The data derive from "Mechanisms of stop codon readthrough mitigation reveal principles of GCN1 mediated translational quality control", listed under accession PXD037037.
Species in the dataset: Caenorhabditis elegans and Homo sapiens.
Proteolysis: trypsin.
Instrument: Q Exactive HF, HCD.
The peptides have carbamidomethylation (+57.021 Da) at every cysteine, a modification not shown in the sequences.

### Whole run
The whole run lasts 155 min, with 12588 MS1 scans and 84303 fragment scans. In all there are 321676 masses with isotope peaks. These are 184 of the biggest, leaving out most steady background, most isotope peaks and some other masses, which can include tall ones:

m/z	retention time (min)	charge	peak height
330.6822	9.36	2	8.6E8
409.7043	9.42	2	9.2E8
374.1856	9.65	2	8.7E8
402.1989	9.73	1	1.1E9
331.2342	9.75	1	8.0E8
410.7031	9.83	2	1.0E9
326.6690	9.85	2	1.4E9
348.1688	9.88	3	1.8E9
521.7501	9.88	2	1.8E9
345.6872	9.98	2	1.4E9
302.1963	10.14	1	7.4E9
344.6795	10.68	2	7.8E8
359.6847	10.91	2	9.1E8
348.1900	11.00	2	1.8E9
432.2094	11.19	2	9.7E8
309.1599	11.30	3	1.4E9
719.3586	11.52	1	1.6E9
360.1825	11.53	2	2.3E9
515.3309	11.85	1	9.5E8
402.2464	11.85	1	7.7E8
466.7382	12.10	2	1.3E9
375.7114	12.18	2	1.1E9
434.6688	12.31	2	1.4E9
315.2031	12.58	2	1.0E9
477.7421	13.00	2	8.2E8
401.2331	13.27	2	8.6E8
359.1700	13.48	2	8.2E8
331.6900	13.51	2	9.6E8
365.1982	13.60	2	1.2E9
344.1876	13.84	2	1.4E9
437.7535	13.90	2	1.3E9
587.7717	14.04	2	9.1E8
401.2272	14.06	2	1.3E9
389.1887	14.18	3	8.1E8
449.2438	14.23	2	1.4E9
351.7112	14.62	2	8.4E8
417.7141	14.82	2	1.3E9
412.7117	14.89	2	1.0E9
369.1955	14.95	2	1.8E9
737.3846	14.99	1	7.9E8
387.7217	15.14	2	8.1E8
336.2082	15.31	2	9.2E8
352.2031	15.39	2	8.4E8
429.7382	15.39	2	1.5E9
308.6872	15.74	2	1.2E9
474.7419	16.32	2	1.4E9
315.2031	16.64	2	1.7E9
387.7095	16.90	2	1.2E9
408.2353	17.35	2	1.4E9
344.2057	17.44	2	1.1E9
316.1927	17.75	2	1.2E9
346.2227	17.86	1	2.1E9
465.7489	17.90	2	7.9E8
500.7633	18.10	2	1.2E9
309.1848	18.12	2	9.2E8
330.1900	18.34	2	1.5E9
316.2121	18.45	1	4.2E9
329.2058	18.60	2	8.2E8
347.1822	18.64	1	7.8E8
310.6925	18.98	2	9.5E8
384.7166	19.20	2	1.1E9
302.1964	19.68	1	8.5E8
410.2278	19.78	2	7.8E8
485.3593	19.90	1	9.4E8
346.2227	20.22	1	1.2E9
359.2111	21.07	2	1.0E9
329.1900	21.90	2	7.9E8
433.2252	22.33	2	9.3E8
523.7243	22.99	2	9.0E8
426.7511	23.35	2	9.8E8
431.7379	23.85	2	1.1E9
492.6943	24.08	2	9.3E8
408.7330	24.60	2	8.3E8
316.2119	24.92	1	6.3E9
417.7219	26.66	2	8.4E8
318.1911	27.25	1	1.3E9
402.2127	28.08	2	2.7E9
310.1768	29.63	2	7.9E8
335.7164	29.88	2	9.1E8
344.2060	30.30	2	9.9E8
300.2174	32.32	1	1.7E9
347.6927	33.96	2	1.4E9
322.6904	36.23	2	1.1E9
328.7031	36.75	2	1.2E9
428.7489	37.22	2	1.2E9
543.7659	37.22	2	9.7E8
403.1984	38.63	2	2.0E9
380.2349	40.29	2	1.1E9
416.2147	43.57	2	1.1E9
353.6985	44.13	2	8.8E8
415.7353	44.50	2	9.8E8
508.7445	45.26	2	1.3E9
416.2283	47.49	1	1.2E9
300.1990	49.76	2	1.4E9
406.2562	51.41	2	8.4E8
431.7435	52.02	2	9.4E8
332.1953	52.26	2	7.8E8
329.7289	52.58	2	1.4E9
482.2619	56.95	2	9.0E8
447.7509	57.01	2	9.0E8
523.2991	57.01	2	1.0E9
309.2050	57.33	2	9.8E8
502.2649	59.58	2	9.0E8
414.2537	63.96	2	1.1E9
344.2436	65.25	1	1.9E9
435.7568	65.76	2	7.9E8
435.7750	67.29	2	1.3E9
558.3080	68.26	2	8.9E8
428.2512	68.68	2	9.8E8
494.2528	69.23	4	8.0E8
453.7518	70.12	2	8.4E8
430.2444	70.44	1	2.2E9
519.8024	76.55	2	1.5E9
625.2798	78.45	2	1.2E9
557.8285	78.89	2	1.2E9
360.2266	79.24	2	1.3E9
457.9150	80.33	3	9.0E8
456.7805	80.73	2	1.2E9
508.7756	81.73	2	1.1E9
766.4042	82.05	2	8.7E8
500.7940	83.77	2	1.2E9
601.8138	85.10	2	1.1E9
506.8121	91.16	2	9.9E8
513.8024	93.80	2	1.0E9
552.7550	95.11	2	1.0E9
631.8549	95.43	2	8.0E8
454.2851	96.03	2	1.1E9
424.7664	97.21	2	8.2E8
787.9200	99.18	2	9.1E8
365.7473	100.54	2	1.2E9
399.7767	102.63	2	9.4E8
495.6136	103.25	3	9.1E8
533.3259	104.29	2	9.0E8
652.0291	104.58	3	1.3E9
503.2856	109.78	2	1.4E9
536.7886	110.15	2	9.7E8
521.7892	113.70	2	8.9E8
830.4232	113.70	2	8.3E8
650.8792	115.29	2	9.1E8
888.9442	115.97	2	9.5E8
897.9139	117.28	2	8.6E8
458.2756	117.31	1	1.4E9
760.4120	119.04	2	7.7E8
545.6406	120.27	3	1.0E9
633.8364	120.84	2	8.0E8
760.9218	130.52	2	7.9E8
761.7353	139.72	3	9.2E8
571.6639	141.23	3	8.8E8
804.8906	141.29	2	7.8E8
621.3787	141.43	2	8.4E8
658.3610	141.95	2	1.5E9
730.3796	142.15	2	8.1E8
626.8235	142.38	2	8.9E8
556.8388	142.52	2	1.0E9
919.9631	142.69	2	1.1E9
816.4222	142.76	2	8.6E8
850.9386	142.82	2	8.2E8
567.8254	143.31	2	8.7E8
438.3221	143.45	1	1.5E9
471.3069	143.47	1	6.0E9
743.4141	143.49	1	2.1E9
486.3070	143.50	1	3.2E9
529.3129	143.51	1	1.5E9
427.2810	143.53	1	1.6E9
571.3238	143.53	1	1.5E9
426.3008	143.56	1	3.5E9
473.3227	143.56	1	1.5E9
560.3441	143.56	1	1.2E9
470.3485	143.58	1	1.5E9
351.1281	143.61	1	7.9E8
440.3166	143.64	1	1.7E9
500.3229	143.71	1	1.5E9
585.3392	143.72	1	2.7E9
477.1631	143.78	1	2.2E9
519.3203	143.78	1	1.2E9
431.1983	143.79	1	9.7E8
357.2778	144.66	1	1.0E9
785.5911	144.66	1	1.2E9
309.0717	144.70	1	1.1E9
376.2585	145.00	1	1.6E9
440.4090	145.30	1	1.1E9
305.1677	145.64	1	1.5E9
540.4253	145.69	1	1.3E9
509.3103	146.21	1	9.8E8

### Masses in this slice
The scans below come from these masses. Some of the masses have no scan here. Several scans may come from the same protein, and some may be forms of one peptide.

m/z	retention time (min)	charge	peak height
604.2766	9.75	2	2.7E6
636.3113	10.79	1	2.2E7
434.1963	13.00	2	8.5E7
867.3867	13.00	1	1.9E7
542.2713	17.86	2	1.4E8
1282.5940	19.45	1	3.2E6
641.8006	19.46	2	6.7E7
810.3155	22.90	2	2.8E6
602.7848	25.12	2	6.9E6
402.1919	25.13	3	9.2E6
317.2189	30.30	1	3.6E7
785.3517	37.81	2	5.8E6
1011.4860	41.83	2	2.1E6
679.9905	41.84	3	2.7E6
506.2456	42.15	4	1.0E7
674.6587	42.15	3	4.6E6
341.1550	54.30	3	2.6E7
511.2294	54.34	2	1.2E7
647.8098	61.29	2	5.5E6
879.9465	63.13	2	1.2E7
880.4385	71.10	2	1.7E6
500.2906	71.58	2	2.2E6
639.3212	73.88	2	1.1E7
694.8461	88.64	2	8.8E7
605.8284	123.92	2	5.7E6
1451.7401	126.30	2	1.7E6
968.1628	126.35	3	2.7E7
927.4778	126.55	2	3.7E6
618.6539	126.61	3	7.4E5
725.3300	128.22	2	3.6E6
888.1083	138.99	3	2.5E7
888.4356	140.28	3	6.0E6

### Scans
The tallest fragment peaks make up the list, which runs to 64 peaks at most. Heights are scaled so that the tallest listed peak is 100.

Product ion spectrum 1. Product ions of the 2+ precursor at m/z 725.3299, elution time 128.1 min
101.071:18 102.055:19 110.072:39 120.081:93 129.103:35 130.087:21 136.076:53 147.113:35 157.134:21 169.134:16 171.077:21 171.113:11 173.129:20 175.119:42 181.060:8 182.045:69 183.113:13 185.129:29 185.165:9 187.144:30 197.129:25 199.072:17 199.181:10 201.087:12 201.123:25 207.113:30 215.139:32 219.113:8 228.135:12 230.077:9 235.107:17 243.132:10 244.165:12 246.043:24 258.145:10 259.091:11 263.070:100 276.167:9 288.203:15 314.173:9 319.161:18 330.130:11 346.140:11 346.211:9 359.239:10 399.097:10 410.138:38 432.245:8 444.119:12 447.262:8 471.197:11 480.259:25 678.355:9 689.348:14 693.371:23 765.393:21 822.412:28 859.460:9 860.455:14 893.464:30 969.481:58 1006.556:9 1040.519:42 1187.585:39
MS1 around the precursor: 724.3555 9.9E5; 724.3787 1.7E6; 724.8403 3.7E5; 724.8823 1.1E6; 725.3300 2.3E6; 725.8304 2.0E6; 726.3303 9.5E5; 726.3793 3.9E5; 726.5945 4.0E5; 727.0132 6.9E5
What it could be:
1. DM(ox)FAFENVGFTR (confident)
From: Guanine nucleotide exchange factor MSS4 (mdt-9, Q0KHC0)
Ion assignments: 102.055 -> E immonium, 120.081 -> F immonium, 175.119 -> y1, 199.072 -> b2-CH4SO, 263.070 -> b2, 276.167 -> y2, 346.140 -> b3-CH4SO, 410.138 -> b3, 480.259 -> y4, 693.371 -> y6, 822.412 -> y7, 969.481 -> y8, 1040.519 -> y9, 1187.585 -> y10

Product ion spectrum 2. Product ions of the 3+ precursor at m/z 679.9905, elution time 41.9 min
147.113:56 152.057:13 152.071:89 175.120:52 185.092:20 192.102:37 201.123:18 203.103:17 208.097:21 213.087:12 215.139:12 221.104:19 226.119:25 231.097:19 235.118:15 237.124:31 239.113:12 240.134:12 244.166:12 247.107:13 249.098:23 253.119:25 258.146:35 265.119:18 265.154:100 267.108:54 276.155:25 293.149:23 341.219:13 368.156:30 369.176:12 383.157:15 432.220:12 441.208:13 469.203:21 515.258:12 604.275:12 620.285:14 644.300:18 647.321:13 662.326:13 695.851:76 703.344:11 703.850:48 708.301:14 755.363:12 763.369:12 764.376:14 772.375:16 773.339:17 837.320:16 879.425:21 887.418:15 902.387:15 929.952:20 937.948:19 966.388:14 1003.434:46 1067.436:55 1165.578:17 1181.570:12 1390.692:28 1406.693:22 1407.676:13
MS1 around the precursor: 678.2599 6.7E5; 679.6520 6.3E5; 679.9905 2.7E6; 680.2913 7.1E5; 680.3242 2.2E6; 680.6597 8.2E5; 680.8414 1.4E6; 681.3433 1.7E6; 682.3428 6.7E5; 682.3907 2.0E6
What it could be:
1. YTTEHP(ox)QAEQIRYEEK (tentative)
2. YTTEH(ox)PQAEQIRYEEK (doubtful)
The fragments leave the site open.
From: Protein F37C4.5 (F37C4.5, O44400), if the peptide is right
Ion assignments (first sequence): 147.113 -> y1, 203.103 -> y3^2, 237.124 -> a2, 247.107 -> b2-H2O, 258.146 -> y2-H2O, 265.119 -> b2, 276.155 -> y2, 368.156 -> internal TEH, 469.203 -> internal TTEH, 647.321 -> y10^2, 703.850 -> y11^2, 763.369 -> y12-H2O^2, 772.375 -> y12^2, 887.418 -> y14^2, 937.948 -> y15^2, 1165.578 -> y9, 1406.693 -> y11

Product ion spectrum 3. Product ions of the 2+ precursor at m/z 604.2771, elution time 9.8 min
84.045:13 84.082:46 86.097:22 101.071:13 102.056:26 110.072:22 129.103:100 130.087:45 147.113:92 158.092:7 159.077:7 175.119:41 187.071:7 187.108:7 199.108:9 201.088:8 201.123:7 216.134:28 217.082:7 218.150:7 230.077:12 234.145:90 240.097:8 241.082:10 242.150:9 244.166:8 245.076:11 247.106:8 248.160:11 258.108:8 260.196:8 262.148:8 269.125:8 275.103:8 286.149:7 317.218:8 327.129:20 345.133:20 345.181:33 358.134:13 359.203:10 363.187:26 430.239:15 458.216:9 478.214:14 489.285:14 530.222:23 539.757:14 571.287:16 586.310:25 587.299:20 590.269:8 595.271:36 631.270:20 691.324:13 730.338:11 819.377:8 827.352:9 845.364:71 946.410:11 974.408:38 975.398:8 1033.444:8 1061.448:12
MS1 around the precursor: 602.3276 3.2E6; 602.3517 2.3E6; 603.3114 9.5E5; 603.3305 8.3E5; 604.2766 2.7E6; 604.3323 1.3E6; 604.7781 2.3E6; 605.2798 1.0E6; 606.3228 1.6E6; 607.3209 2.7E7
What it could be:
1. EREDTVDESK (confident)
From: Protein CASC3 (casc-3, G5EDE4)
Ion assignments: 84.045 -> E-H2O immonium, 84.082 -> K-NH3 immonium, 102.056 -> a1, 129.103 -> y1-H2O, 130.087 -> y1-NH3, 147.113 -> y1, 201.123 -> internal TV, 216.134 -> y2-H2O, 217.082 -> internal DT, 234.145 -> y2, 245.076 -> internal ED, 269.125 -> b2-NH3, 286.149 -> b2, 345.181 -> y3-H2O, 363.187 -> y3, 478.214 -> y4, 530.222 -> b4, 539.757 -> y9^2, 595.271 -> p-H2O^2, 631.270 -> b5, 730.338 -> b6, 827.352 -> b7-H2O, 845.364 -> b7, 946.410 -> a8, 974.408 -> b8, 1033.444 -> a9, 1061.448 -> b9

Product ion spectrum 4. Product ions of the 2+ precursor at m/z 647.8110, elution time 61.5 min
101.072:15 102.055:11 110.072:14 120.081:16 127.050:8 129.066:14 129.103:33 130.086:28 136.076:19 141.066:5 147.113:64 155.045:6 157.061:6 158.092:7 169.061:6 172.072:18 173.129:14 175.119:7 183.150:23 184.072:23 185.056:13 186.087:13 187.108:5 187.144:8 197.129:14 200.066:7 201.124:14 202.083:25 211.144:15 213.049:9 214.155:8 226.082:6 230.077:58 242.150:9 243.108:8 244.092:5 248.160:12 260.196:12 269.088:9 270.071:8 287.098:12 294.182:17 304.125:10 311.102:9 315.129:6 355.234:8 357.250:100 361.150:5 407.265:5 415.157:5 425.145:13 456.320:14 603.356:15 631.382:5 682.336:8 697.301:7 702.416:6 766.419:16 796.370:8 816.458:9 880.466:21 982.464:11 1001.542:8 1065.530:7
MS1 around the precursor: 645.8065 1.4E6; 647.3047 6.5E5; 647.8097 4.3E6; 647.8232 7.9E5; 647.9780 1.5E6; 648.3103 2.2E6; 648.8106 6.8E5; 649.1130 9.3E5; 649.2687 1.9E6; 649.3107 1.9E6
What it could be:
1. NN(deam)GQNYM(ox)VPIK (leaning)
2. N(deam)NGQNYM(ox)VPIK (doubtful)
The fragments leave the site open.
From: Cystatin cpi-1 (cpi-1, G5EDZ9)
Ion assignments (first sequence): 101.072 -> Q immonium, 129.103 -> y1-H2O, 130.086 -> y1-NH3, 136.076 -> Y immonium, 147.113 -> y1, 158.092 -> internal GQ-CO, 183.150 -> internal PI-CO, 186.087 -> internal GQ, 197.129 -> internal VP, 202.083 -> a2, 211.144 -> internal PI, 213.049 -> b2-NH3, 230.077 -> b2, 243.108 -> internal QN, 260.196 -> y2, 269.088 -> b3-H2O, 270.071 -> b3-NH3, 287.098 -> b3, 357.250 -> y3, 415.157 -> b4, 456.320 -> y4, 603.356 -> y5, 702.416 -> y6-CH4SO, 766.419 -> y6, 816.458 -> y7-CH4SO, 880.466 -> y7, 1001.542 -> y9-CH4SO, 1065.530 -> y9

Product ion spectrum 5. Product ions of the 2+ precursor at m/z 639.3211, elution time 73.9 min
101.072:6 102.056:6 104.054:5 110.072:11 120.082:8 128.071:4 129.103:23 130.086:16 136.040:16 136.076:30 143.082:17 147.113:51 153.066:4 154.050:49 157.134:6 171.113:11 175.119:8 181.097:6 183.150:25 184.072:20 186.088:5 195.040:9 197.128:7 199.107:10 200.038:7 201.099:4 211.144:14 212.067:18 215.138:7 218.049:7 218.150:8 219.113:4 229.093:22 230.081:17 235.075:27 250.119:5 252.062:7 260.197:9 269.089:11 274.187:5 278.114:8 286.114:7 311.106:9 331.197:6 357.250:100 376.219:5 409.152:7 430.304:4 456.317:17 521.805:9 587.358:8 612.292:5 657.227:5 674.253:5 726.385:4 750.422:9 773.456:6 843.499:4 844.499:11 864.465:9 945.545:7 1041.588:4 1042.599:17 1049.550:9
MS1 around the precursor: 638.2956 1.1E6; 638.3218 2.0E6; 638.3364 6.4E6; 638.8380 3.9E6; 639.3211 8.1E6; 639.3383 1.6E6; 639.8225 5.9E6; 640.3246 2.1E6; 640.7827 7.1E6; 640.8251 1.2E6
What it could be:
1. NNGQNYMVPIK (confident)
From: Cystatin cpi-1 (cpi-1, G5EDZ9)
Ion assignments: 101.072 -> Q immonium, 104.054 -> M immonium, 129.103 -> y1-H2O, 130.086 -> y1-NH3, 136.076 -> Y immonium, 147.113 -> y1, 183.150 -> internal PI-CO, 186.088 -> internal GQ, 197.128 -> internal VP, 201.099 -> a2, 211.144 -> internal PI, 212.067 -> b2-NH3, 229.093 -> b2, 250.119 -> internal NY-CO, 260.197 -> y2, 269.089 -> b3-NH3, 278.114 -> internal NY, 286.114 -> b3, 357.250 -> y3, 409.152 -> internal NYM, 456.317 -> y4, 587.358 -> y5, 674.253 -> b6-NH3, 750.422 -> y6, 864.465 -> y7, 1049.550 -> y9

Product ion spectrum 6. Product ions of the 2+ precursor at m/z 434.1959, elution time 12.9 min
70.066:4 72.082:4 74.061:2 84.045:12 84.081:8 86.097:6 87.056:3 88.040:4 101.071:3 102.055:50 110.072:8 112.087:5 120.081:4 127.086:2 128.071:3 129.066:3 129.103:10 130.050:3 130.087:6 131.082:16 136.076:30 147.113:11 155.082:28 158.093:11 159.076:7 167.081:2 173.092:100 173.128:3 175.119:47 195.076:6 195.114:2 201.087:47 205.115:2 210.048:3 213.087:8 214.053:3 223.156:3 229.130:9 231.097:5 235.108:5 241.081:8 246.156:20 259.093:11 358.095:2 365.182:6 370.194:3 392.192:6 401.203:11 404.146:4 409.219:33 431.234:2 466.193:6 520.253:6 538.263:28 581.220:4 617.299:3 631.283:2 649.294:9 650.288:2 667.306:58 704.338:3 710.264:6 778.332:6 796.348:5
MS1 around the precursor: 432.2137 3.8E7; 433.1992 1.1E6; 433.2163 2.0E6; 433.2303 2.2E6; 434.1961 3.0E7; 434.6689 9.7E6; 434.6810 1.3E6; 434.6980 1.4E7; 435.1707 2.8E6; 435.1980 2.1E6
What it could be:
1. AEEEYAR (confident)
From: Protein F37C4.5 (F37C4.5, O44400)
Ion assignments: 84.045 -> E-H2O immonium, 102.055 -> E immonium, 112.087 -> R-NH3 immonium, 136.076 -> Y immonium, 158.093 -> y1-NH3, 173.092 -> a2, 175.119 -> y1, 201.087 -> b2, 229.130 -> y2-NH3, 231.097 -> internal EE-CO, 235.108 -> internal YA, 241.081 -> internal EE-H2O, 246.156 -> y2, 259.093 -> internal EE, 392.192 -> y3-NH3, 409.219 -> y3, 520.253 -> y4-H2O, 538.263 -> y4, 649.294 -> y5-H2O, 667.306 -> y5, 778.332 -> y6-H2O, 796.348 -> y6

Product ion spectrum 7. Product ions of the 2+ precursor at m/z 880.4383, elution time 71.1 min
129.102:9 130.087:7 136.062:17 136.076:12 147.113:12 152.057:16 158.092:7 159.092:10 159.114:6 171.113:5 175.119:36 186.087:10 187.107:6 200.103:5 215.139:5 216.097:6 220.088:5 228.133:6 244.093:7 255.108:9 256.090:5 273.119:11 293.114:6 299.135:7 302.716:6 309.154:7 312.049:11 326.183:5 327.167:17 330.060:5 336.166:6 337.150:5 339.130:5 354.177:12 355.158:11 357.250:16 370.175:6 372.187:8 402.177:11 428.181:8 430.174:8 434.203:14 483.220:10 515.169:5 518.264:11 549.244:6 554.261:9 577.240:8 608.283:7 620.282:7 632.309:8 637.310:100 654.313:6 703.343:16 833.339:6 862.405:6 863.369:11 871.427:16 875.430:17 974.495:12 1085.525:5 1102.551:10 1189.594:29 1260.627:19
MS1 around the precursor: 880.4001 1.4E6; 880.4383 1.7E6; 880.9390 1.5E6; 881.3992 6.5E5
What it could be:
1. QGSVQASQVTAAN(deam)CPLK (confident)
From: Cystatin cpi-1 (cpi-1, G5EDZ9)
Ion assignments: 129.102 -> y1-H2O, 130.087 -> y1-NH3, 147.113 -> y1, 158.092 -> a2, 186.087 -> b2, 255.108 -> b3-H2O, 256.090 -> b3-NH3, 273.119 -> b3, 354.177 -> b4-H2O, 355.158 -> b4-NH3, 357.250 -> y3, 372.187 -> b4, 483.220 -> b5-NH3, 554.261 -> b6-NH3, 632.309 -> y5, 703.343 -> y6, 871.427 -> p-H2O^2, 875.430 -> y8, 974.495 -> y9, 1085.525 -> y10-NH3, 1102.551 -> y10, 1189.594 -> y11, 1260.627 -> y12

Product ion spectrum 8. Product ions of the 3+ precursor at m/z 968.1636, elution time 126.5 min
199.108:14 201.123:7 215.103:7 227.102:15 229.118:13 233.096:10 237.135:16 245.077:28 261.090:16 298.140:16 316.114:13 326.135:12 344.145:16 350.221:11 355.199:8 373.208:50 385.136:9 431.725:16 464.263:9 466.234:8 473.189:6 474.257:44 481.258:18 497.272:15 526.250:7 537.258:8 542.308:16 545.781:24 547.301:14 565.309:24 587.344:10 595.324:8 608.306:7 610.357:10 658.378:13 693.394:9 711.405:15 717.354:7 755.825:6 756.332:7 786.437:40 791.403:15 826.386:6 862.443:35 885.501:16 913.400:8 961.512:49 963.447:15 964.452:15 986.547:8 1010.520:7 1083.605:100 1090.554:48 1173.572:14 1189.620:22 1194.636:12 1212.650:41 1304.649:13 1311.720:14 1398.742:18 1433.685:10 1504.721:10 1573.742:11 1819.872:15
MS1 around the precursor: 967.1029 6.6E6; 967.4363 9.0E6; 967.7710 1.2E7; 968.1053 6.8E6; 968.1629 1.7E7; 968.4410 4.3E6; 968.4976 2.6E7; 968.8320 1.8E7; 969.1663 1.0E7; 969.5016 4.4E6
What it could be:
1. VHLNTPEAVEVDEASVEPTVGAAITPEK (confident)
From: Protein F37C4.5 (F37C4.5, O44400)
Ion assignments: 199.108 -> internal TP, 201.123 -> internal TV, 215.103 -> internal VD, 227.102 -> internal PE, 229.118 -> y4-NH3^2, 237.135 -> b2, 245.077 -> internal DE, 298.140 -> internal PEA, 316.114 -> internal DEA, 326.135 -> internal EVD-H2O, 344.145 -> internal EVD, 350.221 -> b3, 355.199 -> y3-H2O, 373.208 -> y3, 431.725 -> b8^2, 464.263 -> b4, 473.189 -> internal EVDE, 474.257 -> y4, 481.258 -> b9^2, 497.272 -> internal PTVGAA, 526.250 -> internal PEAVE, 542.308 -> y11^2, 545.781 -> b10^2, 547.301 -> b5-H2O, 565.309 -> b5, 587.344 -> y5, 658.378 -> y6, 711.405 -> y7-H2O, 717.354 -> b13^2, 786.437 -> y8, 791.403 -> b7, 862.443 -> b8, 885.501 -> y9, 961.512 -> b9, 986.547 -> y10, 1083.605 -> y11, 1090.554 -> b10, 1189.620 -> b11, 1194.636 -> y12-H2O, 1212.650 -> y12, 1304.649 -> b12, 1311.720 -> y13, 1398.742 -> y14, 1433.685 -> b13, 1504.721 -> b14, 1573.742 -> b15-H2O, 1819.872 -> b17

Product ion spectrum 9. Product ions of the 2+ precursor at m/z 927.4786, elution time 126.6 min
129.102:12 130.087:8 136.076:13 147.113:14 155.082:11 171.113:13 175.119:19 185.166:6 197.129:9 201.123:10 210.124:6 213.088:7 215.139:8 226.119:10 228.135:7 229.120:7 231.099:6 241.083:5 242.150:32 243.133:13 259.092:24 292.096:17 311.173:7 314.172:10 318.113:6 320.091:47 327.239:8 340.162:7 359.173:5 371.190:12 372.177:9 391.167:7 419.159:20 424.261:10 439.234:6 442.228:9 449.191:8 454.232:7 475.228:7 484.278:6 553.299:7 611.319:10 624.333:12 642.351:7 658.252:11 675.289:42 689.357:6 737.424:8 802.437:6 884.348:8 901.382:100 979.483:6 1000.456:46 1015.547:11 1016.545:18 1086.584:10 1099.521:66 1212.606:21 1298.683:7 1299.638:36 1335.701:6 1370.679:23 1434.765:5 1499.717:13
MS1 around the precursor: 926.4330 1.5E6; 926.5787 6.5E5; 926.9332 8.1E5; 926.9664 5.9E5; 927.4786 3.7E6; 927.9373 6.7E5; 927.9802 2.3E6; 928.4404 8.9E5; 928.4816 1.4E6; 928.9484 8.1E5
What it could be:
1. LGALEASIVVPEPECNR (confident)
From: Protein F37C4.5 (F37C4.5, O44400)
Ion assignments: 171.113 -> b2, 175.119 -> y1, 197.129 -> internal VP, 201.123 -> internal SI, 215.139 -> internal LE-CO, 242.150 -> b3, 243.133 -> internal LE, 314.172 -> internal ALE, 371.190 -> internal GALE, 449.191 -> y3, 484.278 -> b5, 624.333 -> b7-H2O, 642.351 -> b7, 675.289 -> y5, 737.424 -> b8-H2O, 901.382 -> y7, 1000.456 -> y8, 1099.521 -> y9, 1212.606 -> y10, 1299.638 -> y11, 1370.679 -> y12, 1499.717 -> y13

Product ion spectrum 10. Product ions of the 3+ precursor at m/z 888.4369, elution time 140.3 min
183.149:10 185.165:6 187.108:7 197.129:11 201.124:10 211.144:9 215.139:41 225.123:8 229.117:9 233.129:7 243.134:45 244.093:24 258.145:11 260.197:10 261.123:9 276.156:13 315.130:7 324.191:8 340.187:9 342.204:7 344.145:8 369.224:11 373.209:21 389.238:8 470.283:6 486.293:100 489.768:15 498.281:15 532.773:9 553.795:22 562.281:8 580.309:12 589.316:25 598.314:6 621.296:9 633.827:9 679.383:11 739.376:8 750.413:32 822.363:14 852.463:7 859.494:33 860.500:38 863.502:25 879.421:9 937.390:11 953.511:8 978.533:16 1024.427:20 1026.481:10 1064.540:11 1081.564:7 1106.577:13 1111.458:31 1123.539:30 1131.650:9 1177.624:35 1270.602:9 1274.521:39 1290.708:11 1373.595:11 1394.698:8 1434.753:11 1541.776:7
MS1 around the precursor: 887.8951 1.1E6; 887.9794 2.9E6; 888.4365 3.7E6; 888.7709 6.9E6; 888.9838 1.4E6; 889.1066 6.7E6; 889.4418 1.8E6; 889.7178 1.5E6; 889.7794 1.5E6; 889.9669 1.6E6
What it could be:
1. LTLHDVAIDQALVYSSDSN(deam)CAELK (leaning)
From: Protein F37C4.5 (F37C4.5, O44400), if the peptide is right
Ion assignments: 197.129 -> b2-H2O, 201.124 -> internal ID-CO, 215.139 -> b2, 225.123 -> internal EL-H2O, 229.117 -> internal ID, 243.134 -> internal EL, 244.093 -> internal DQ, 260.197 -> y2, 315.130 -> internal DQA, 340.187 -> b6^2, 389.238 -> y3, 489.768 -> b9^2, 553.795 -> b10^2, 580.309 -> b5, 589.316 -> b11^2, 679.383 -> b6, 750.413 -> b7, 822.363 -> y7, 863.502 -> b8, 937.390 -> y8, 978.533 -> b9, 1024.427 -> y9, 1106.577 -> b10, 1111.458 -> y10, 1177.624 -> b11, 1274.521 -> y11, 1290.708 -> b12, 1373.595 -> y12

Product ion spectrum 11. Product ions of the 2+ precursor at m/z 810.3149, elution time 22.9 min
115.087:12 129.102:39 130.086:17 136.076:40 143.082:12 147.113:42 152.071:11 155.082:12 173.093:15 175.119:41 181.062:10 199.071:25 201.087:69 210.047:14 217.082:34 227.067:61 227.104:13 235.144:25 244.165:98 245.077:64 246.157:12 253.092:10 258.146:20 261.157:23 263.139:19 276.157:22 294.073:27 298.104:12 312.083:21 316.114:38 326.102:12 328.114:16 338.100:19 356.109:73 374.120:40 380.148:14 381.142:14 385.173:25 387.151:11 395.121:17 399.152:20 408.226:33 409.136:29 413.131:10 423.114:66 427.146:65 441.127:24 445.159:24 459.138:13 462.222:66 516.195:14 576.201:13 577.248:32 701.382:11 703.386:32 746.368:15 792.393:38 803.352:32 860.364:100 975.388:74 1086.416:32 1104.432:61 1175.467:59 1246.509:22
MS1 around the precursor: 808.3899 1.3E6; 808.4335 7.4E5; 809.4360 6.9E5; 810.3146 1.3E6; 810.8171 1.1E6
What it could be:
1. EDEAAEDGPEDGEEK (confident)
From: Protein CASC3 (casc-3, G5EDE4)
Ion assignments: 115.087 -> internal AA-CO, 129.102 -> y1-H2O, 130.086 -> y1-NH3, 143.082 -> internal AA, 147.113 -> y1, 155.082 -> internal GP, 173.093 -> internal EA-CO, 201.087 -> internal EA, 217.082 -> a2, 227.067 -> b2-H2O, 227.104 -> internal PE, 245.077 -> b2, 258.146 -> y2-H2O, 276.157 -> y2, 298.104 -> internal DEA-H2O, 316.114 -> internal DEA, 356.109 -> b3-H2O, 374.120 -> b3, 387.151 -> internal DEAA, 399.152 -> internal EDGP, 427.146 -> b4-H2O, 445.159 -> b4, 462.222 -> y4, 516.195 -> b5, 577.248 -> y5, 803.352 -> y7, 860.364 -> y8, 975.388 -> y9, 1086.416 -> y10-H2O, 1104.432 -> y10, 1175.467 -> y11, 1246.509 -> y12

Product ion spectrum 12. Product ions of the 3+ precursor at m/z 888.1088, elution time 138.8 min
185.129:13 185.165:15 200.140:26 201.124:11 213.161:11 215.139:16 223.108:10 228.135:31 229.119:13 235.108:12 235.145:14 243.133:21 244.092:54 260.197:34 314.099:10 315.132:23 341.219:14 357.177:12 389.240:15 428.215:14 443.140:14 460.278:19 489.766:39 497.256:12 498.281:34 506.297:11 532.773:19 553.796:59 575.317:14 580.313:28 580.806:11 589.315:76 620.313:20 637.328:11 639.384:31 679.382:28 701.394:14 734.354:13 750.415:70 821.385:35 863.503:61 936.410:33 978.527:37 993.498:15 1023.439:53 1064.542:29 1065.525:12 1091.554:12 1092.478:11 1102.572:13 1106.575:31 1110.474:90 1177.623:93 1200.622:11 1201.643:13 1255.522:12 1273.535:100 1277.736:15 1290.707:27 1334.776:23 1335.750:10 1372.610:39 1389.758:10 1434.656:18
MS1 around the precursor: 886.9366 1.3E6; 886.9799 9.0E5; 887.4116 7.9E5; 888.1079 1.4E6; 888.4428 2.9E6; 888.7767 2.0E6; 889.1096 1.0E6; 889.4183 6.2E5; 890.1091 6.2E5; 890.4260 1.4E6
What it could be:
1. LTLHDVAIDQALVYSSDSNCAELK (confident)
From: Protein F37C4.5 (F37C4.5, O44400)
Ion assignments: 185.129 -> internal AI, 185.165 -> internal LV-CO, 201.124 -> internal ID-CO, 213.161 -> internal LV, 215.139 -> b2, 229.119 -> internal ID, 243.133 -> internal EL, 244.092 -> internal DQ, 260.197 -> y2, 315.132 -> internal DQA, 357.177 -> internal IDQ, 389.240 -> y3, 428.215 -> internal AIDQ, 460.278 -> y4, 489.766 -> b9^2, 553.796 -> b10^2, 580.313 -> b5, 580.806 -> b11-NH3^2, 589.315 -> b11^2, 620.313 -> y5, 679.382 -> b6, 734.354 -> y6, 750.415 -> b7, 821.385 -> y7, 863.503 -> b8, 936.410 -> y8, 978.527 -> b9, 1023.439 -> y9, 1092.478 -> y10-H2O, 1106.575 -> b10, 1110.474 -> y10, 1177.623 -> b11, 1255.522 -> y11-H2O, 1273.535 -> y11, 1290.707 -> b12, 1372.610 -> y12, 1389.758 -> b13

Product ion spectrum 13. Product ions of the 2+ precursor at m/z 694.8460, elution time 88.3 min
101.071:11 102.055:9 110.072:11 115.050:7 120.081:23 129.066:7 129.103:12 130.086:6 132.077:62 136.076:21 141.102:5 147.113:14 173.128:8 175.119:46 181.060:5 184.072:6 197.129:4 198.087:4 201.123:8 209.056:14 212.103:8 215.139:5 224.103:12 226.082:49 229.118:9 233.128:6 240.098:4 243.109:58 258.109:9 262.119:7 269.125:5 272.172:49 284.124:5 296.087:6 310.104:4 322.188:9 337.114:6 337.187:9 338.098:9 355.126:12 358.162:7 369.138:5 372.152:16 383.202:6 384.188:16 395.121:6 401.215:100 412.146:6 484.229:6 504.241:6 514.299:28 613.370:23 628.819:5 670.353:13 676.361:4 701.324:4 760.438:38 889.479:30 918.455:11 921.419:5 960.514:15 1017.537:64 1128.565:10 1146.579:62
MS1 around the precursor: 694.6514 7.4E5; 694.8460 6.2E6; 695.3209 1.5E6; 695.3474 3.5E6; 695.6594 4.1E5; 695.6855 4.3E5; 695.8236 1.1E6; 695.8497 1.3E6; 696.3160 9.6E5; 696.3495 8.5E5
What it could be:
1. NQEGAEFVIPER (confident)
From: Protein F37C4.5 (F37C4.5, O44400)
Ion assignments: 101.071 -> Q immonium, 102.055 -> E immonium, 120.081 -> F immonium, 129.066 -> internal GA, 175.119 -> y1, 226.082 -> b2-NH3, 240.098 -> internal QE-H2O, 243.109 -> b2, 258.109 -> internal QE, 355.126 -> b3-NH3, 372.152 -> b3, 383.202 -> y3-H2O, 384.188 -> y3-NH3, 401.215 -> y3, 412.146 -> b4-NH3, 514.299 -> y4, 613.370 -> y5, 628.819 -> y11-H2O^2, 760.438 -> y6, 889.479 -> y7, 960.514 -> y8, 1017.537 -> y9, 1128.565 -> y10-H2O, 1146.579 -> y10

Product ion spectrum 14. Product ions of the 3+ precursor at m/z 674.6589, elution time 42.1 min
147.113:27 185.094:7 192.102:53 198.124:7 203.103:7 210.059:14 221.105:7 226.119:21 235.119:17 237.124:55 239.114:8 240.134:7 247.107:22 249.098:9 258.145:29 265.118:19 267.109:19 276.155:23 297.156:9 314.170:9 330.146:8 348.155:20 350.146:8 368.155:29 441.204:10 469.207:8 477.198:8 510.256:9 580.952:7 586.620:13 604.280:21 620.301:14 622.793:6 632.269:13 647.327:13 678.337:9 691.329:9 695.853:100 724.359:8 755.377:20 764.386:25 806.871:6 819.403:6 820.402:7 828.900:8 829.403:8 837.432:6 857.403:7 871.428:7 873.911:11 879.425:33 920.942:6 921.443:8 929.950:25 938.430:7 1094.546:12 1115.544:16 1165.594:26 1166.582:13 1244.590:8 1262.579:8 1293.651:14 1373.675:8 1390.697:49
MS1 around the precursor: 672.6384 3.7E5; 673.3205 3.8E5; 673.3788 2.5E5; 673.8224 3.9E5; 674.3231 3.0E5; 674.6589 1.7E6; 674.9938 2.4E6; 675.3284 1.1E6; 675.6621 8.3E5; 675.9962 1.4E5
What it could be:
1. YTTEHPQAEQIRYEEK (confident)
From: Protein F37C4.5 (F37C4.5, O44400)
Ion assignments: 147.113 -> y1, 198.124 -> internal PQ-CO, 203.103 -> y3^2, 226.119 -> internal PQ, 235.119 -> internal HP, 237.124 -> a2, 239.114 -> internal EH-CO, 247.107 -> b2-H2O, 249.098 -> internal EH-H2O, 258.145 -> y2-H2O, 265.118 -> b2, 267.109 -> internal EH, 276.155 -> y2, 297.156 -> internal PQA, 348.155 -> b3-H2O, 350.146 -> internal TEH-H2O, 368.155 -> internal TEH, 469.207 -> internal TTEH, 477.198 -> b4-H2O, 586.620 -> y14^3, 620.301 -> y15^3, 632.269 -> b5, 647.327 -> y10^2, 695.853 -> y11^2, 724.359 -> y5, 755.377 -> y12-H2O^2, 764.386 -> y12^2, 828.900 -> y13^2, 829.403 -> y13^2 M+1, 873.911 -> b14^2, 879.425 -> y14^2, 920.942 -> y15-H2O^2, 921.443 -> y15-NH3^2, 929.950 -> y15^2, 938.430 -> b15^2, 1094.546 -> y8, 1165.594 -> y9, 1293.651 -> y10, 1373.675 -> y11-NH3, 1390.697 -> y11

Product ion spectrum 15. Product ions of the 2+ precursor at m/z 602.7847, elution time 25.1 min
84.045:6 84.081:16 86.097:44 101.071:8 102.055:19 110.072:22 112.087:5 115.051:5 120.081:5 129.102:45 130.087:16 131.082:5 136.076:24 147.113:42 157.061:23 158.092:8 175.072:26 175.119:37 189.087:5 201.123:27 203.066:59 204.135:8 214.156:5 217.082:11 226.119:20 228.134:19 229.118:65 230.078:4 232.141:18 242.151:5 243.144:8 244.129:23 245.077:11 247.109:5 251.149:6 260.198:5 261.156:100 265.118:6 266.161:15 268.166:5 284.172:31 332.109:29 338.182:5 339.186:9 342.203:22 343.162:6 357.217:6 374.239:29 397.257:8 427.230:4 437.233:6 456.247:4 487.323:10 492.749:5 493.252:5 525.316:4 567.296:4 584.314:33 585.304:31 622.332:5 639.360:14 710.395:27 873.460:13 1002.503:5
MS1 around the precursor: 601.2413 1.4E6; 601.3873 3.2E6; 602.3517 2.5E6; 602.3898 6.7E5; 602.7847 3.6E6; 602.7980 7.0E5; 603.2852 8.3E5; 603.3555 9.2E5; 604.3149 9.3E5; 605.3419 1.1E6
What it could be:
1. SDEYANQLHK (confident)
From: Ribosome assembly factor mrt4 (CELE_F10E7.5, Q19302)
Ion assignments: 84.045 -> E-H2O immonium, 84.081 -> K-NH3 immonium, 86.097 -> L/I immonium, 101.071 -> Q immonium, 102.055 -> E immonium, 110.072 -> H immonium, 129.102 -> y1-H2O, 130.087 -> y1-NH3, 136.076 -> Y immonium, 147.113 -> y1, 175.072 -> a2, 203.066 -> b2, 266.161 -> y2-H2O, 284.172 -> y2, 332.109 -> b3, 397.257 -> y3, 427.230 -> internal ANQL, 437.233 -> y7^2, 492.749 -> y8-H2O^2, 493.252 -> internal NQLH, 525.316 -> y4, 622.332 -> y5-NH3, 639.360 -> y5, 710.395 -> y6, 873.460 -> y7, 1002.503 -> y8

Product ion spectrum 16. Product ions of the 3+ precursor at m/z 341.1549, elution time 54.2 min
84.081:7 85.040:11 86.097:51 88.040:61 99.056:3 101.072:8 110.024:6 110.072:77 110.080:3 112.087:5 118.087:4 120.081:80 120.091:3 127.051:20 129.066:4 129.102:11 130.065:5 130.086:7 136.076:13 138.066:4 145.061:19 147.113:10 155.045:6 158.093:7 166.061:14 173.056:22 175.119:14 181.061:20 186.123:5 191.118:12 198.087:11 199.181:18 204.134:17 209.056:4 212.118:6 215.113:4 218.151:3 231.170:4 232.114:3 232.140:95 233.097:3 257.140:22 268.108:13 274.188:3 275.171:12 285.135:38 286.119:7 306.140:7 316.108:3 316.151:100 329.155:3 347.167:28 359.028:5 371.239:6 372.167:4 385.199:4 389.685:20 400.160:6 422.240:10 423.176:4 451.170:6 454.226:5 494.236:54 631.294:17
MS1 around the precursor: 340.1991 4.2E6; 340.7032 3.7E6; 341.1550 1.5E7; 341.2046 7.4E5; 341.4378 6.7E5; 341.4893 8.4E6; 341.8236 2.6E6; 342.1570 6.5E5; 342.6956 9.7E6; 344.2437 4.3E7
What it could be:
1. DGAFHFDGR (confident)
From: Protein F37C4.5 (F37C4.5, O44400)
Ion assignments: 88.040 -> a1, 101.072 -> internal GA-CO, 110.072 -> H immonium, 112.087 -> R-NH3 immonium, 120.081 -> F immonium, 129.066 -> internal GA, 145.061 -> a2, 155.045 -> b2-H2O, 158.093 -> y1-NH3, 173.056 -> b2, 175.119 -> y1, 215.113 -> y2-NH3, 232.140 -> y2, 257.140 -> internal FH-CO, 285.135 -> internal FH, 316.151 -> y5^2, 329.155 -> y3-H2O, 347.167 -> y3, 389.685 -> y6^2, 400.160 -> internal HFD, 494.236 -> y4, 631.294 -> y5

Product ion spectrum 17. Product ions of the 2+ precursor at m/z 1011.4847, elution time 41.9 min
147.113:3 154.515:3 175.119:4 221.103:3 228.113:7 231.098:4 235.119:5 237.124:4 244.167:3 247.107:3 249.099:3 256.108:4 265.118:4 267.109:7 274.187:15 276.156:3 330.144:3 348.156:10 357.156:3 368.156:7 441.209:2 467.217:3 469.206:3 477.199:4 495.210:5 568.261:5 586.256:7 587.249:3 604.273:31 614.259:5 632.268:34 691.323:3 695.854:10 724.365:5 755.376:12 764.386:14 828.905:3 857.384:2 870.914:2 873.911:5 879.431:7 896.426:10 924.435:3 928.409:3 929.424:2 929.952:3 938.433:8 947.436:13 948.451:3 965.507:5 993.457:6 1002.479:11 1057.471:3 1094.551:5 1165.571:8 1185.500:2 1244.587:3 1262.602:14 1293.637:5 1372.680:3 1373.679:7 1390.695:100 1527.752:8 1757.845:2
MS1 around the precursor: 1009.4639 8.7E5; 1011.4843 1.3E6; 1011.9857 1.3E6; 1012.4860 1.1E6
Same neutral mass as scan 14, at another charge and at about the same time. Recurring here: that scan's y9, y10, y11, y11^2, y12^2, y13^2, y14^2 and y15^2.
What it could be:
1. YTTEHPQAEQIRYEEK (confident)
From: Protein F37C4.5 (F37C4.5, O44400)
Ion assignments: 147.113 -> y1, 231.098 -> internal TE, 235.119 -> internal HP, 237.124 -> a2, 247.107 -> b2-H2O, 249.099 -> internal EH-H2O, 265.118 -> b2, 267.109 -> internal EH, 276.156 -> y2, 348.156 -> b3-H2O, 368.156 -> internal TEH, 467.217 -> a4, 469.206 -> internal TTEH, 477.199 -> b4-H2O, 495.210 -> b4, 568.261 -> y4, 604.273 -> a5, 614.259 -> b5-H2O, 632.268 -> b5, 695.854 -> y11^2, 724.365 -> y5, 755.376 -> y12-H2O^2, 764.386 -> y12^2, 828.905 -> y13^2, 857.384 -> b7, 870.914 -> y14-NH3^2, 873.911 -> b14^2, 879.431 -> y14^2, 928.409 -> b8, 929.424 -> b15-H2O^2, 929.952 -> y15^2, 938.433 -> b15^2, 965.507 -> y7, 1002.479 -> p-H2O^2, 1057.471 -> b9, 1094.551 -> y8, 1165.571 -> y9, 1293.637 -> y10, 1372.680 -> y11-H2O, 1373.679 -> y11-NH3, 1390.695 -> y11, 1527.752 -> y12, 1757.845 -> y14

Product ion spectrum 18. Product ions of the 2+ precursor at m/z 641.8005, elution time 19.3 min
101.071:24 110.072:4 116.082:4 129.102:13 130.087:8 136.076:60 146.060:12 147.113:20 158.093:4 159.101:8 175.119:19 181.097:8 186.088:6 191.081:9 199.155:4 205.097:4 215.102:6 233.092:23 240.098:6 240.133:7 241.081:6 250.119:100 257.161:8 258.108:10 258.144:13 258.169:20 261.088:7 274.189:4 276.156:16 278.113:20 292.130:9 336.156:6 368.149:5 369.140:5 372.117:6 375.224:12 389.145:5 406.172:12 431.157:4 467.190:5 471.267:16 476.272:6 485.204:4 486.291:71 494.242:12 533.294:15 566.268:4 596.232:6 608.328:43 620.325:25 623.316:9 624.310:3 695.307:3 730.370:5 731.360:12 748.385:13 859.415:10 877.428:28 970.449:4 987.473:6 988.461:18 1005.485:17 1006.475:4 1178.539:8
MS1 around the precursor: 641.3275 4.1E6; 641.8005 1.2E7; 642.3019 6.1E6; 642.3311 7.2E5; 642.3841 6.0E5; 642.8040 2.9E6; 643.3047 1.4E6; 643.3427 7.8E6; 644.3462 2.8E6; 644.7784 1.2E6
What it could be:
1. NYQEQSGTVEK (confident)
From: Protein F37C4.5 (F37C4.5, O44400)
Ion assignments: 101.071 -> Q immonium, 129.102 -> y1-H2O, 130.087 -> y1-NH3, 136.076 -> Y immonium, 147.113 -> y1, 240.098 -> internal QE-H2O, 250.119 -> a2, 258.108 -> internal QE, 258.144 -> y2-H2O, 261.088 -> b2-NH3, 276.156 -> y2, 278.113 -> b2, 292.130 -> internal YQ, 375.224 -> y3, 389.145 -> b3-NH3, 406.172 -> b3, 476.272 -> y4, 494.242 -> y9-H2O^2, 533.294 -> y5, 620.325 -> y6, 730.370 -> y7-H2O, 731.360 -> y7-NH3, 748.385 -> y7, 859.415 -> y8-H2O, 877.428 -> y8, 987.473 -> y9-H2O, 988.461 -> y9-NH3, 1005.485 -> y9

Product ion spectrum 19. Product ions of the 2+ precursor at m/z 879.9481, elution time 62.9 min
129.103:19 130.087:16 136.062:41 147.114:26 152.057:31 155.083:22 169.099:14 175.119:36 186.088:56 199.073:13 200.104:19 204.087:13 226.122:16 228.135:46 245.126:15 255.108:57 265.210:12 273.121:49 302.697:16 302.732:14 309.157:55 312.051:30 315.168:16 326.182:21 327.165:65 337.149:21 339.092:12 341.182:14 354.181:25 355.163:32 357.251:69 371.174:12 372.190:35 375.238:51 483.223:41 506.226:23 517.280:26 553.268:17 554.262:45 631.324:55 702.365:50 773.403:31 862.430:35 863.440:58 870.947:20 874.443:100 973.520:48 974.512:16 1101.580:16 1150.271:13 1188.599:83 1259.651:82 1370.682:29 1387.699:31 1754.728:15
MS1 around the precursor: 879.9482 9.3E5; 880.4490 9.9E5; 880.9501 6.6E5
Compared with scan 7, this peptide measures about 0.98 Da lighter. The peaks in common include scan 7's b2, b3, b4, y1 and y3. Shifted by that mass: that scan's y5 to 631.324, y6 to 702.365, y8 to 874.443, y9 to 973.520, y10 to 1101.580.
What it could be:
1. QGSVQASQVTAANCPLK (confident)
From: Cystatin cpi-1 (cpi-1, G5EDZ9)
Ion assignments: 129.103 -> y1-H2O, 130.087 -> y1-NH3, 147.114 -> y1, 186.088 -> b2, 200.104 -> internal QA, 228.135 -> internal VQ, 245.126 -> a3, 255.108 -> b3-H2O, 273.121 -> b3, 315.168 -> internal SVQ, 354.181 -> b4-H2O, 355.163 -> b4-NH3, 357.251 -> y3, 371.174 -> internal CPL, 372.190 -> b4, 483.223 -> b5-NH3, 517.280 -> y4, 553.268 -> b6-H2O, 554.262 -> b6-NH3, 631.324 -> y5, 702.365 -> y6, 773.403 -> y7, 870.947 -> p-H2O^2, 874.443 -> y8, 973.520 -> y9, 1101.580 -> y10, 1188.599 -> y11, 1259.651 -> y12, 1370.682 -> y13-NH3, 1387.699 -> y13

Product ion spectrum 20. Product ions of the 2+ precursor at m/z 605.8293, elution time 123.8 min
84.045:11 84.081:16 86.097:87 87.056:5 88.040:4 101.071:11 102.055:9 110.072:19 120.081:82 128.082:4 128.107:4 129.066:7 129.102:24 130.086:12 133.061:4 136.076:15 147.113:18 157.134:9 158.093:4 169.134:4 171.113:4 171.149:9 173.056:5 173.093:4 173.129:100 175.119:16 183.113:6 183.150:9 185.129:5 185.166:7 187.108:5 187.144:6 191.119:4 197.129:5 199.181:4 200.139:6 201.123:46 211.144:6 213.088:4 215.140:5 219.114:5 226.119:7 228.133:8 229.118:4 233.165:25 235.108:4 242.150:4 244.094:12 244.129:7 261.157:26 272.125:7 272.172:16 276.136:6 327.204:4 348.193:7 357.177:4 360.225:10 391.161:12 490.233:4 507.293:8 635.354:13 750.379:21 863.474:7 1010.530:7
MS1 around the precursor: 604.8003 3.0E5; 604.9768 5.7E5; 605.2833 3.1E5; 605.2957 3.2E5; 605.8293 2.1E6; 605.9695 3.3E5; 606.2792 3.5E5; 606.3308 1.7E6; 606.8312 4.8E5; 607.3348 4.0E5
What it could be:
1. SIFLDGAFVNK (confident)
From: Protein F37C4.5 (F37C4.5, O44400)
Ion assignments: 84.081 -> K-NH3 immonium, 86.097 -> L/I immonium, 87.056 -> N immonium, 88.040 -> D immonium, 101.071 -> internal GA-CO, 120.081 -> F immonium, 129.066 -> internal GA, 129.102 -> y1-H2O, 130.086 -> y1-NH3, 147.113 -> y1, 173.056 -> internal DG, 173.129 -> a2, 183.113 -> b2-H2O, 191.119 -> internal AF-CO, 201.123 -> b2, 219.114 -> internal AF, 229.118 -> internal LD, 244.094 -> internal DGA, 244.129 -> y2-NH3, 261.157 -> y2, 276.136 -> internal GAF, 348.193 -> b3, 357.177 -> internal LDGA, 360.225 -> y3, 391.161 -> internal DGAF, 507.293 -> y4, 635.354 -> y6, 750.379 -> y7, 1010.530 -> y9

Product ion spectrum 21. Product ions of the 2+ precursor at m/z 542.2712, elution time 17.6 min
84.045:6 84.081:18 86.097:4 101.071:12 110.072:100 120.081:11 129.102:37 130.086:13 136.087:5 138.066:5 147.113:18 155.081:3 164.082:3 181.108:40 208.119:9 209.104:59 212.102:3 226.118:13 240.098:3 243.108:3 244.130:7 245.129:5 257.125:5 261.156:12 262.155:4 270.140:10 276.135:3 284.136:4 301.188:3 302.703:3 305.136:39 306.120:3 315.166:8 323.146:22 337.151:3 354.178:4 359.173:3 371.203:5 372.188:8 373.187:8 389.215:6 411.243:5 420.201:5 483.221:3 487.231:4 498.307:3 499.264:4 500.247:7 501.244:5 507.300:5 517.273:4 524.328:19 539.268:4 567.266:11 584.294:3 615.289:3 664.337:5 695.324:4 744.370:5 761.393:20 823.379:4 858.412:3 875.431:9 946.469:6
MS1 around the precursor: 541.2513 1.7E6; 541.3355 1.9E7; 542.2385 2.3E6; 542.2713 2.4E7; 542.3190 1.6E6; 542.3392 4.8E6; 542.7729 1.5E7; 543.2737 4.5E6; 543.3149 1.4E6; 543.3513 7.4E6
What it could be:
1. HANPFQQNK (confident)
From: Galectin (lec-6, Q9N384)
Ion assignments: 84.045 -> Q-NH3 immonium, 84.081 -> K-NH3 immonium, 101.071 -> Q immonium, 110.072 -> H immonium, 120.081 -> F immonium, 129.102 -> y1-H2O, 130.086 -> y1-NH3, 147.113 -> y1, 181.108 -> a2, 209.104 -> b2, 212.102 -> internal NP, 243.108 -> internal QN, 244.130 -> y2-NH3, 245.129 -> internal PF, 257.125 -> internal QQ, 261.156 -> y2, 276.135 -> internal FQ, 284.136 -> b5^2, 305.136 -> b3-H2O, 306.120 -> b3-NH3, 323.146 -> b3, 359.173 -> internal NPF, 371.203 -> y3-H2O, 372.188 -> y3-NH3, 373.187 -> internal PFQ, 389.215 -> y3, 420.201 -> b4, 487.231 -> internal NPFQ, 499.264 -> y4-H2O, 500.247 -> y4-NH3, 501.244 -> internal PFQQ, 517.273 -> y4, 539.268 -> a5, 567.266 -> b5, 615.289 -> internal PFQQN, 664.337 -> y5, 695.324 -> b6, 744.370 -> y6-NH3, 761.393 -> y6, 823.379 -> b7, 858.412 -> y7-NH3, 875.431 -> y7, 946.469 -> y8

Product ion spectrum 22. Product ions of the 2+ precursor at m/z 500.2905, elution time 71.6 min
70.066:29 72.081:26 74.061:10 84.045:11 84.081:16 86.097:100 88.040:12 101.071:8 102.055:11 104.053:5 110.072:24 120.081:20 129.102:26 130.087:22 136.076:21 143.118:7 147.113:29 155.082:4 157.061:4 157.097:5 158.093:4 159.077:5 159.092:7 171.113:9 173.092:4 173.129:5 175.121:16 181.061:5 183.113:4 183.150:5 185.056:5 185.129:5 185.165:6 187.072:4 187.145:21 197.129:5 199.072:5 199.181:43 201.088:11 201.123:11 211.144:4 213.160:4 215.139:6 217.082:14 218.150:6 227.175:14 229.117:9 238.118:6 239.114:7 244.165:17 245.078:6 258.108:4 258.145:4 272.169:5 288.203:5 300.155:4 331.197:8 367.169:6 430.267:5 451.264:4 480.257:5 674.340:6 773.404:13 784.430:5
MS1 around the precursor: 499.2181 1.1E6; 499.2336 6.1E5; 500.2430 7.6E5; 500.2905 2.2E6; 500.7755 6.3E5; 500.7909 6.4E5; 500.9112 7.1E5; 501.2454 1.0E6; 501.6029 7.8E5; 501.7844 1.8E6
What it could be:
1. LIVEDVSPK (confident)
From: sn-1-specific diacylglycerol lipase ABHD11 (abhd-11.2, O45707)
Ion assignments: 70.066 -> P immonium, 72.081 -> V immonium, 84.045 -> E-H2O immonium, 84.081 -> K-NH3 immonium, 86.097 -> L/I immonium, 88.040 -> D immonium, 102.055 -> E immonium, 129.102 -> y1-H2O, 130.087 -> y1-NH3, 147.113 -> y1, 185.165 -> internal IV-CO, 199.181 -> a2, 201.123 -> internal VE-CO, 213.160 -> internal IV, 217.082 -> internal ED-CO, 227.175 -> b2, 229.117 -> internal VE, 244.165 -> y2, 245.078 -> internal ED, 331.197 -> y3, 430.267 -> y4, 674.340 -> y6, 773.404 -> y7

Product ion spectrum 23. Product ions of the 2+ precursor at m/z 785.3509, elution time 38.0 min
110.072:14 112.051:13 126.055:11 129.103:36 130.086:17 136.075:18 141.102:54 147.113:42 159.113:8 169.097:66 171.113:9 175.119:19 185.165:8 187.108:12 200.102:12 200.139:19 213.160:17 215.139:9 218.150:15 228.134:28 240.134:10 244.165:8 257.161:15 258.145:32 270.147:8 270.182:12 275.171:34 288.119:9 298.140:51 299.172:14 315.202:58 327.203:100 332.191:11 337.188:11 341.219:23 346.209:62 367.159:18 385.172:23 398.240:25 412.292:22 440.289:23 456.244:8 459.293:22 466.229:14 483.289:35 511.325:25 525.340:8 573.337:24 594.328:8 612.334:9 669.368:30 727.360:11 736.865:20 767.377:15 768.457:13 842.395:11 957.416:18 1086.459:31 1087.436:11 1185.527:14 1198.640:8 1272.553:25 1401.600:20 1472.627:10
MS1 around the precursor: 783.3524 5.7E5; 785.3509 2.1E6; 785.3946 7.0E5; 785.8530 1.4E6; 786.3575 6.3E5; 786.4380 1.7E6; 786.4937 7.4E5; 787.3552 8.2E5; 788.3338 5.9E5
What it could be:
1. PAESVEDDDEPAPAK (confident)
From: Protein CASC3 (casc-3, G5EDE4)
Ion assignments: 129.103 -> y1-H2O, 130.086 -> y1-NH3, 141.102 -> a2, 147.113 -> y1, 159.113 -> internal SV-CO, 169.097 -> b2, 187.108 -> internal SV, 200.139 -> y2-H2O, 218.150 -> y2, 240.134 -> internal APA, 270.147 -> a3, 288.119 -> internal AES, 298.140 -> b3, 315.202 -> y3, 337.188 -> internal PAPA, 367.159 -> b4-H2O, 385.172 -> b4, 466.229 -> b5-H2O, 483.289 -> y5, 594.328 -> y6-H2O, 612.334 -> y6, 727.360 -> y7, 842.395 -> y8, 957.416 -> y9, 1086.459 -> y10, 1185.527 -> y11, 1272.553 -> y12, 1401.600 -> y13, 1472.627 -> y14

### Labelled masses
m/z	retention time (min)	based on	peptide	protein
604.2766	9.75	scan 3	EREDTVDESK	casc-3
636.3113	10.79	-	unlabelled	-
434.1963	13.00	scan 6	AEEEYAR	F37C4.5
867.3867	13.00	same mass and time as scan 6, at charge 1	AEEEYAR	F37C4.5
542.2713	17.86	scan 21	HANPFQQNK	lec-6
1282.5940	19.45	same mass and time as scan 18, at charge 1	NYQEQSGTVEK	F37C4.5
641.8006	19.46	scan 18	NYQEQSGTVEK	F37C4.5
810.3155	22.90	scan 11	EDEAAEDGPEDGEEK	casc-3
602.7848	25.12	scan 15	SDEYANQLHK	Ribosome assembly factor mrt4 (Q19302)
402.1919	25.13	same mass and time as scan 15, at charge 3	SDEYANQLHK	Ribosome assembly factor mrt4 (Q19302)
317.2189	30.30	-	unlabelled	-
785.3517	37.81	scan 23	PAESVEDDDEPAPAK	casc-3
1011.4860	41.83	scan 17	YTTEHPQAEQIRYEEK	F37C4.5
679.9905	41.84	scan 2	YTTEHP(ox)QAEQIRYEEK (uncertain)	F37C4.5, if the peptide is right
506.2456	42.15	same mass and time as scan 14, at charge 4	YTTEHPQAEQIRYEEK	F37C4.5
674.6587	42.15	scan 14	YTTEHPQAEQIRYEEK	F37C4.5
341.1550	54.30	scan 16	DGAFHFDGR	F37C4.5
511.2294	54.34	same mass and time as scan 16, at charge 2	DGAFHFDGR	F37C4.5
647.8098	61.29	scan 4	NN(deam)GQNYM(ox)VPIK (site uncertain)	cpi-1
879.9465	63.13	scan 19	QGSVQASQVTAANCPLK	cpi-1
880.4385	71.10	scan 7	QGSVQASQVTAAN(deam)CPLK	cpi-1
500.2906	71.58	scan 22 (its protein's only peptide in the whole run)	LIVEDVSPK	abhd-11.2 (rests on one peptide)
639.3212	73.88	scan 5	NNGQNYMVPIK	cpi-1
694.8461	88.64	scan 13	NQEGAEFVIPER	F37C4.5
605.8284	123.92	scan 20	SIFLDGAFVNK	F37C4.5
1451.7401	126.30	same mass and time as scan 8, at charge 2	VHLNTPEAVEVDEASVEPTVGAAITPEK	F37C4.5
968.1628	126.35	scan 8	VHLNTPEAVEVDEASVEPTVGAAITPEK	F37C4.5
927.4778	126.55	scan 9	LGALEASIVVPEPECNR	F37C4.5
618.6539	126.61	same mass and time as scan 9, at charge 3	LGALEASIVVPEPECNR	F37C4.5
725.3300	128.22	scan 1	DM(ox)FAFENVGFTR	mdt-9
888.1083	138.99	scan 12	LTLHDVAIDQALVYSSDSNCAELK	F37C4.5
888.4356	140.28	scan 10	LTLHDVAIDQALVYSSDSN(deam)CAELK (uncertain)	F37C4.5, if the peptide is right

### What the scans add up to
- Scans 3, 11 and 23: 3 peptides of Protein CASC3 (casc-3, G5EDE4). These scans cover residues 39-53, 64-78 and 224-233 of its 584 residues.
- Scans 4, 5, 7 and 19: 2 peptides of Cystatin cpi-1 (cpi-1, G5EDZ9). These scans cover residues 48-58 and 86-102 of its 139 residues.
- Scans 6, 8, 9, 12, 13, 14, 16, 17, 18 and 20: 9 peptides of Protein F37C4.5 (F37C4.5, O44400). These scans cover residues 10-33, 78-89, 134-142, 175-181, 279-295, 404-414, 445-455, 493-520 and 540-555 of its 556 residues. Scans 2 and 10 may belong here too.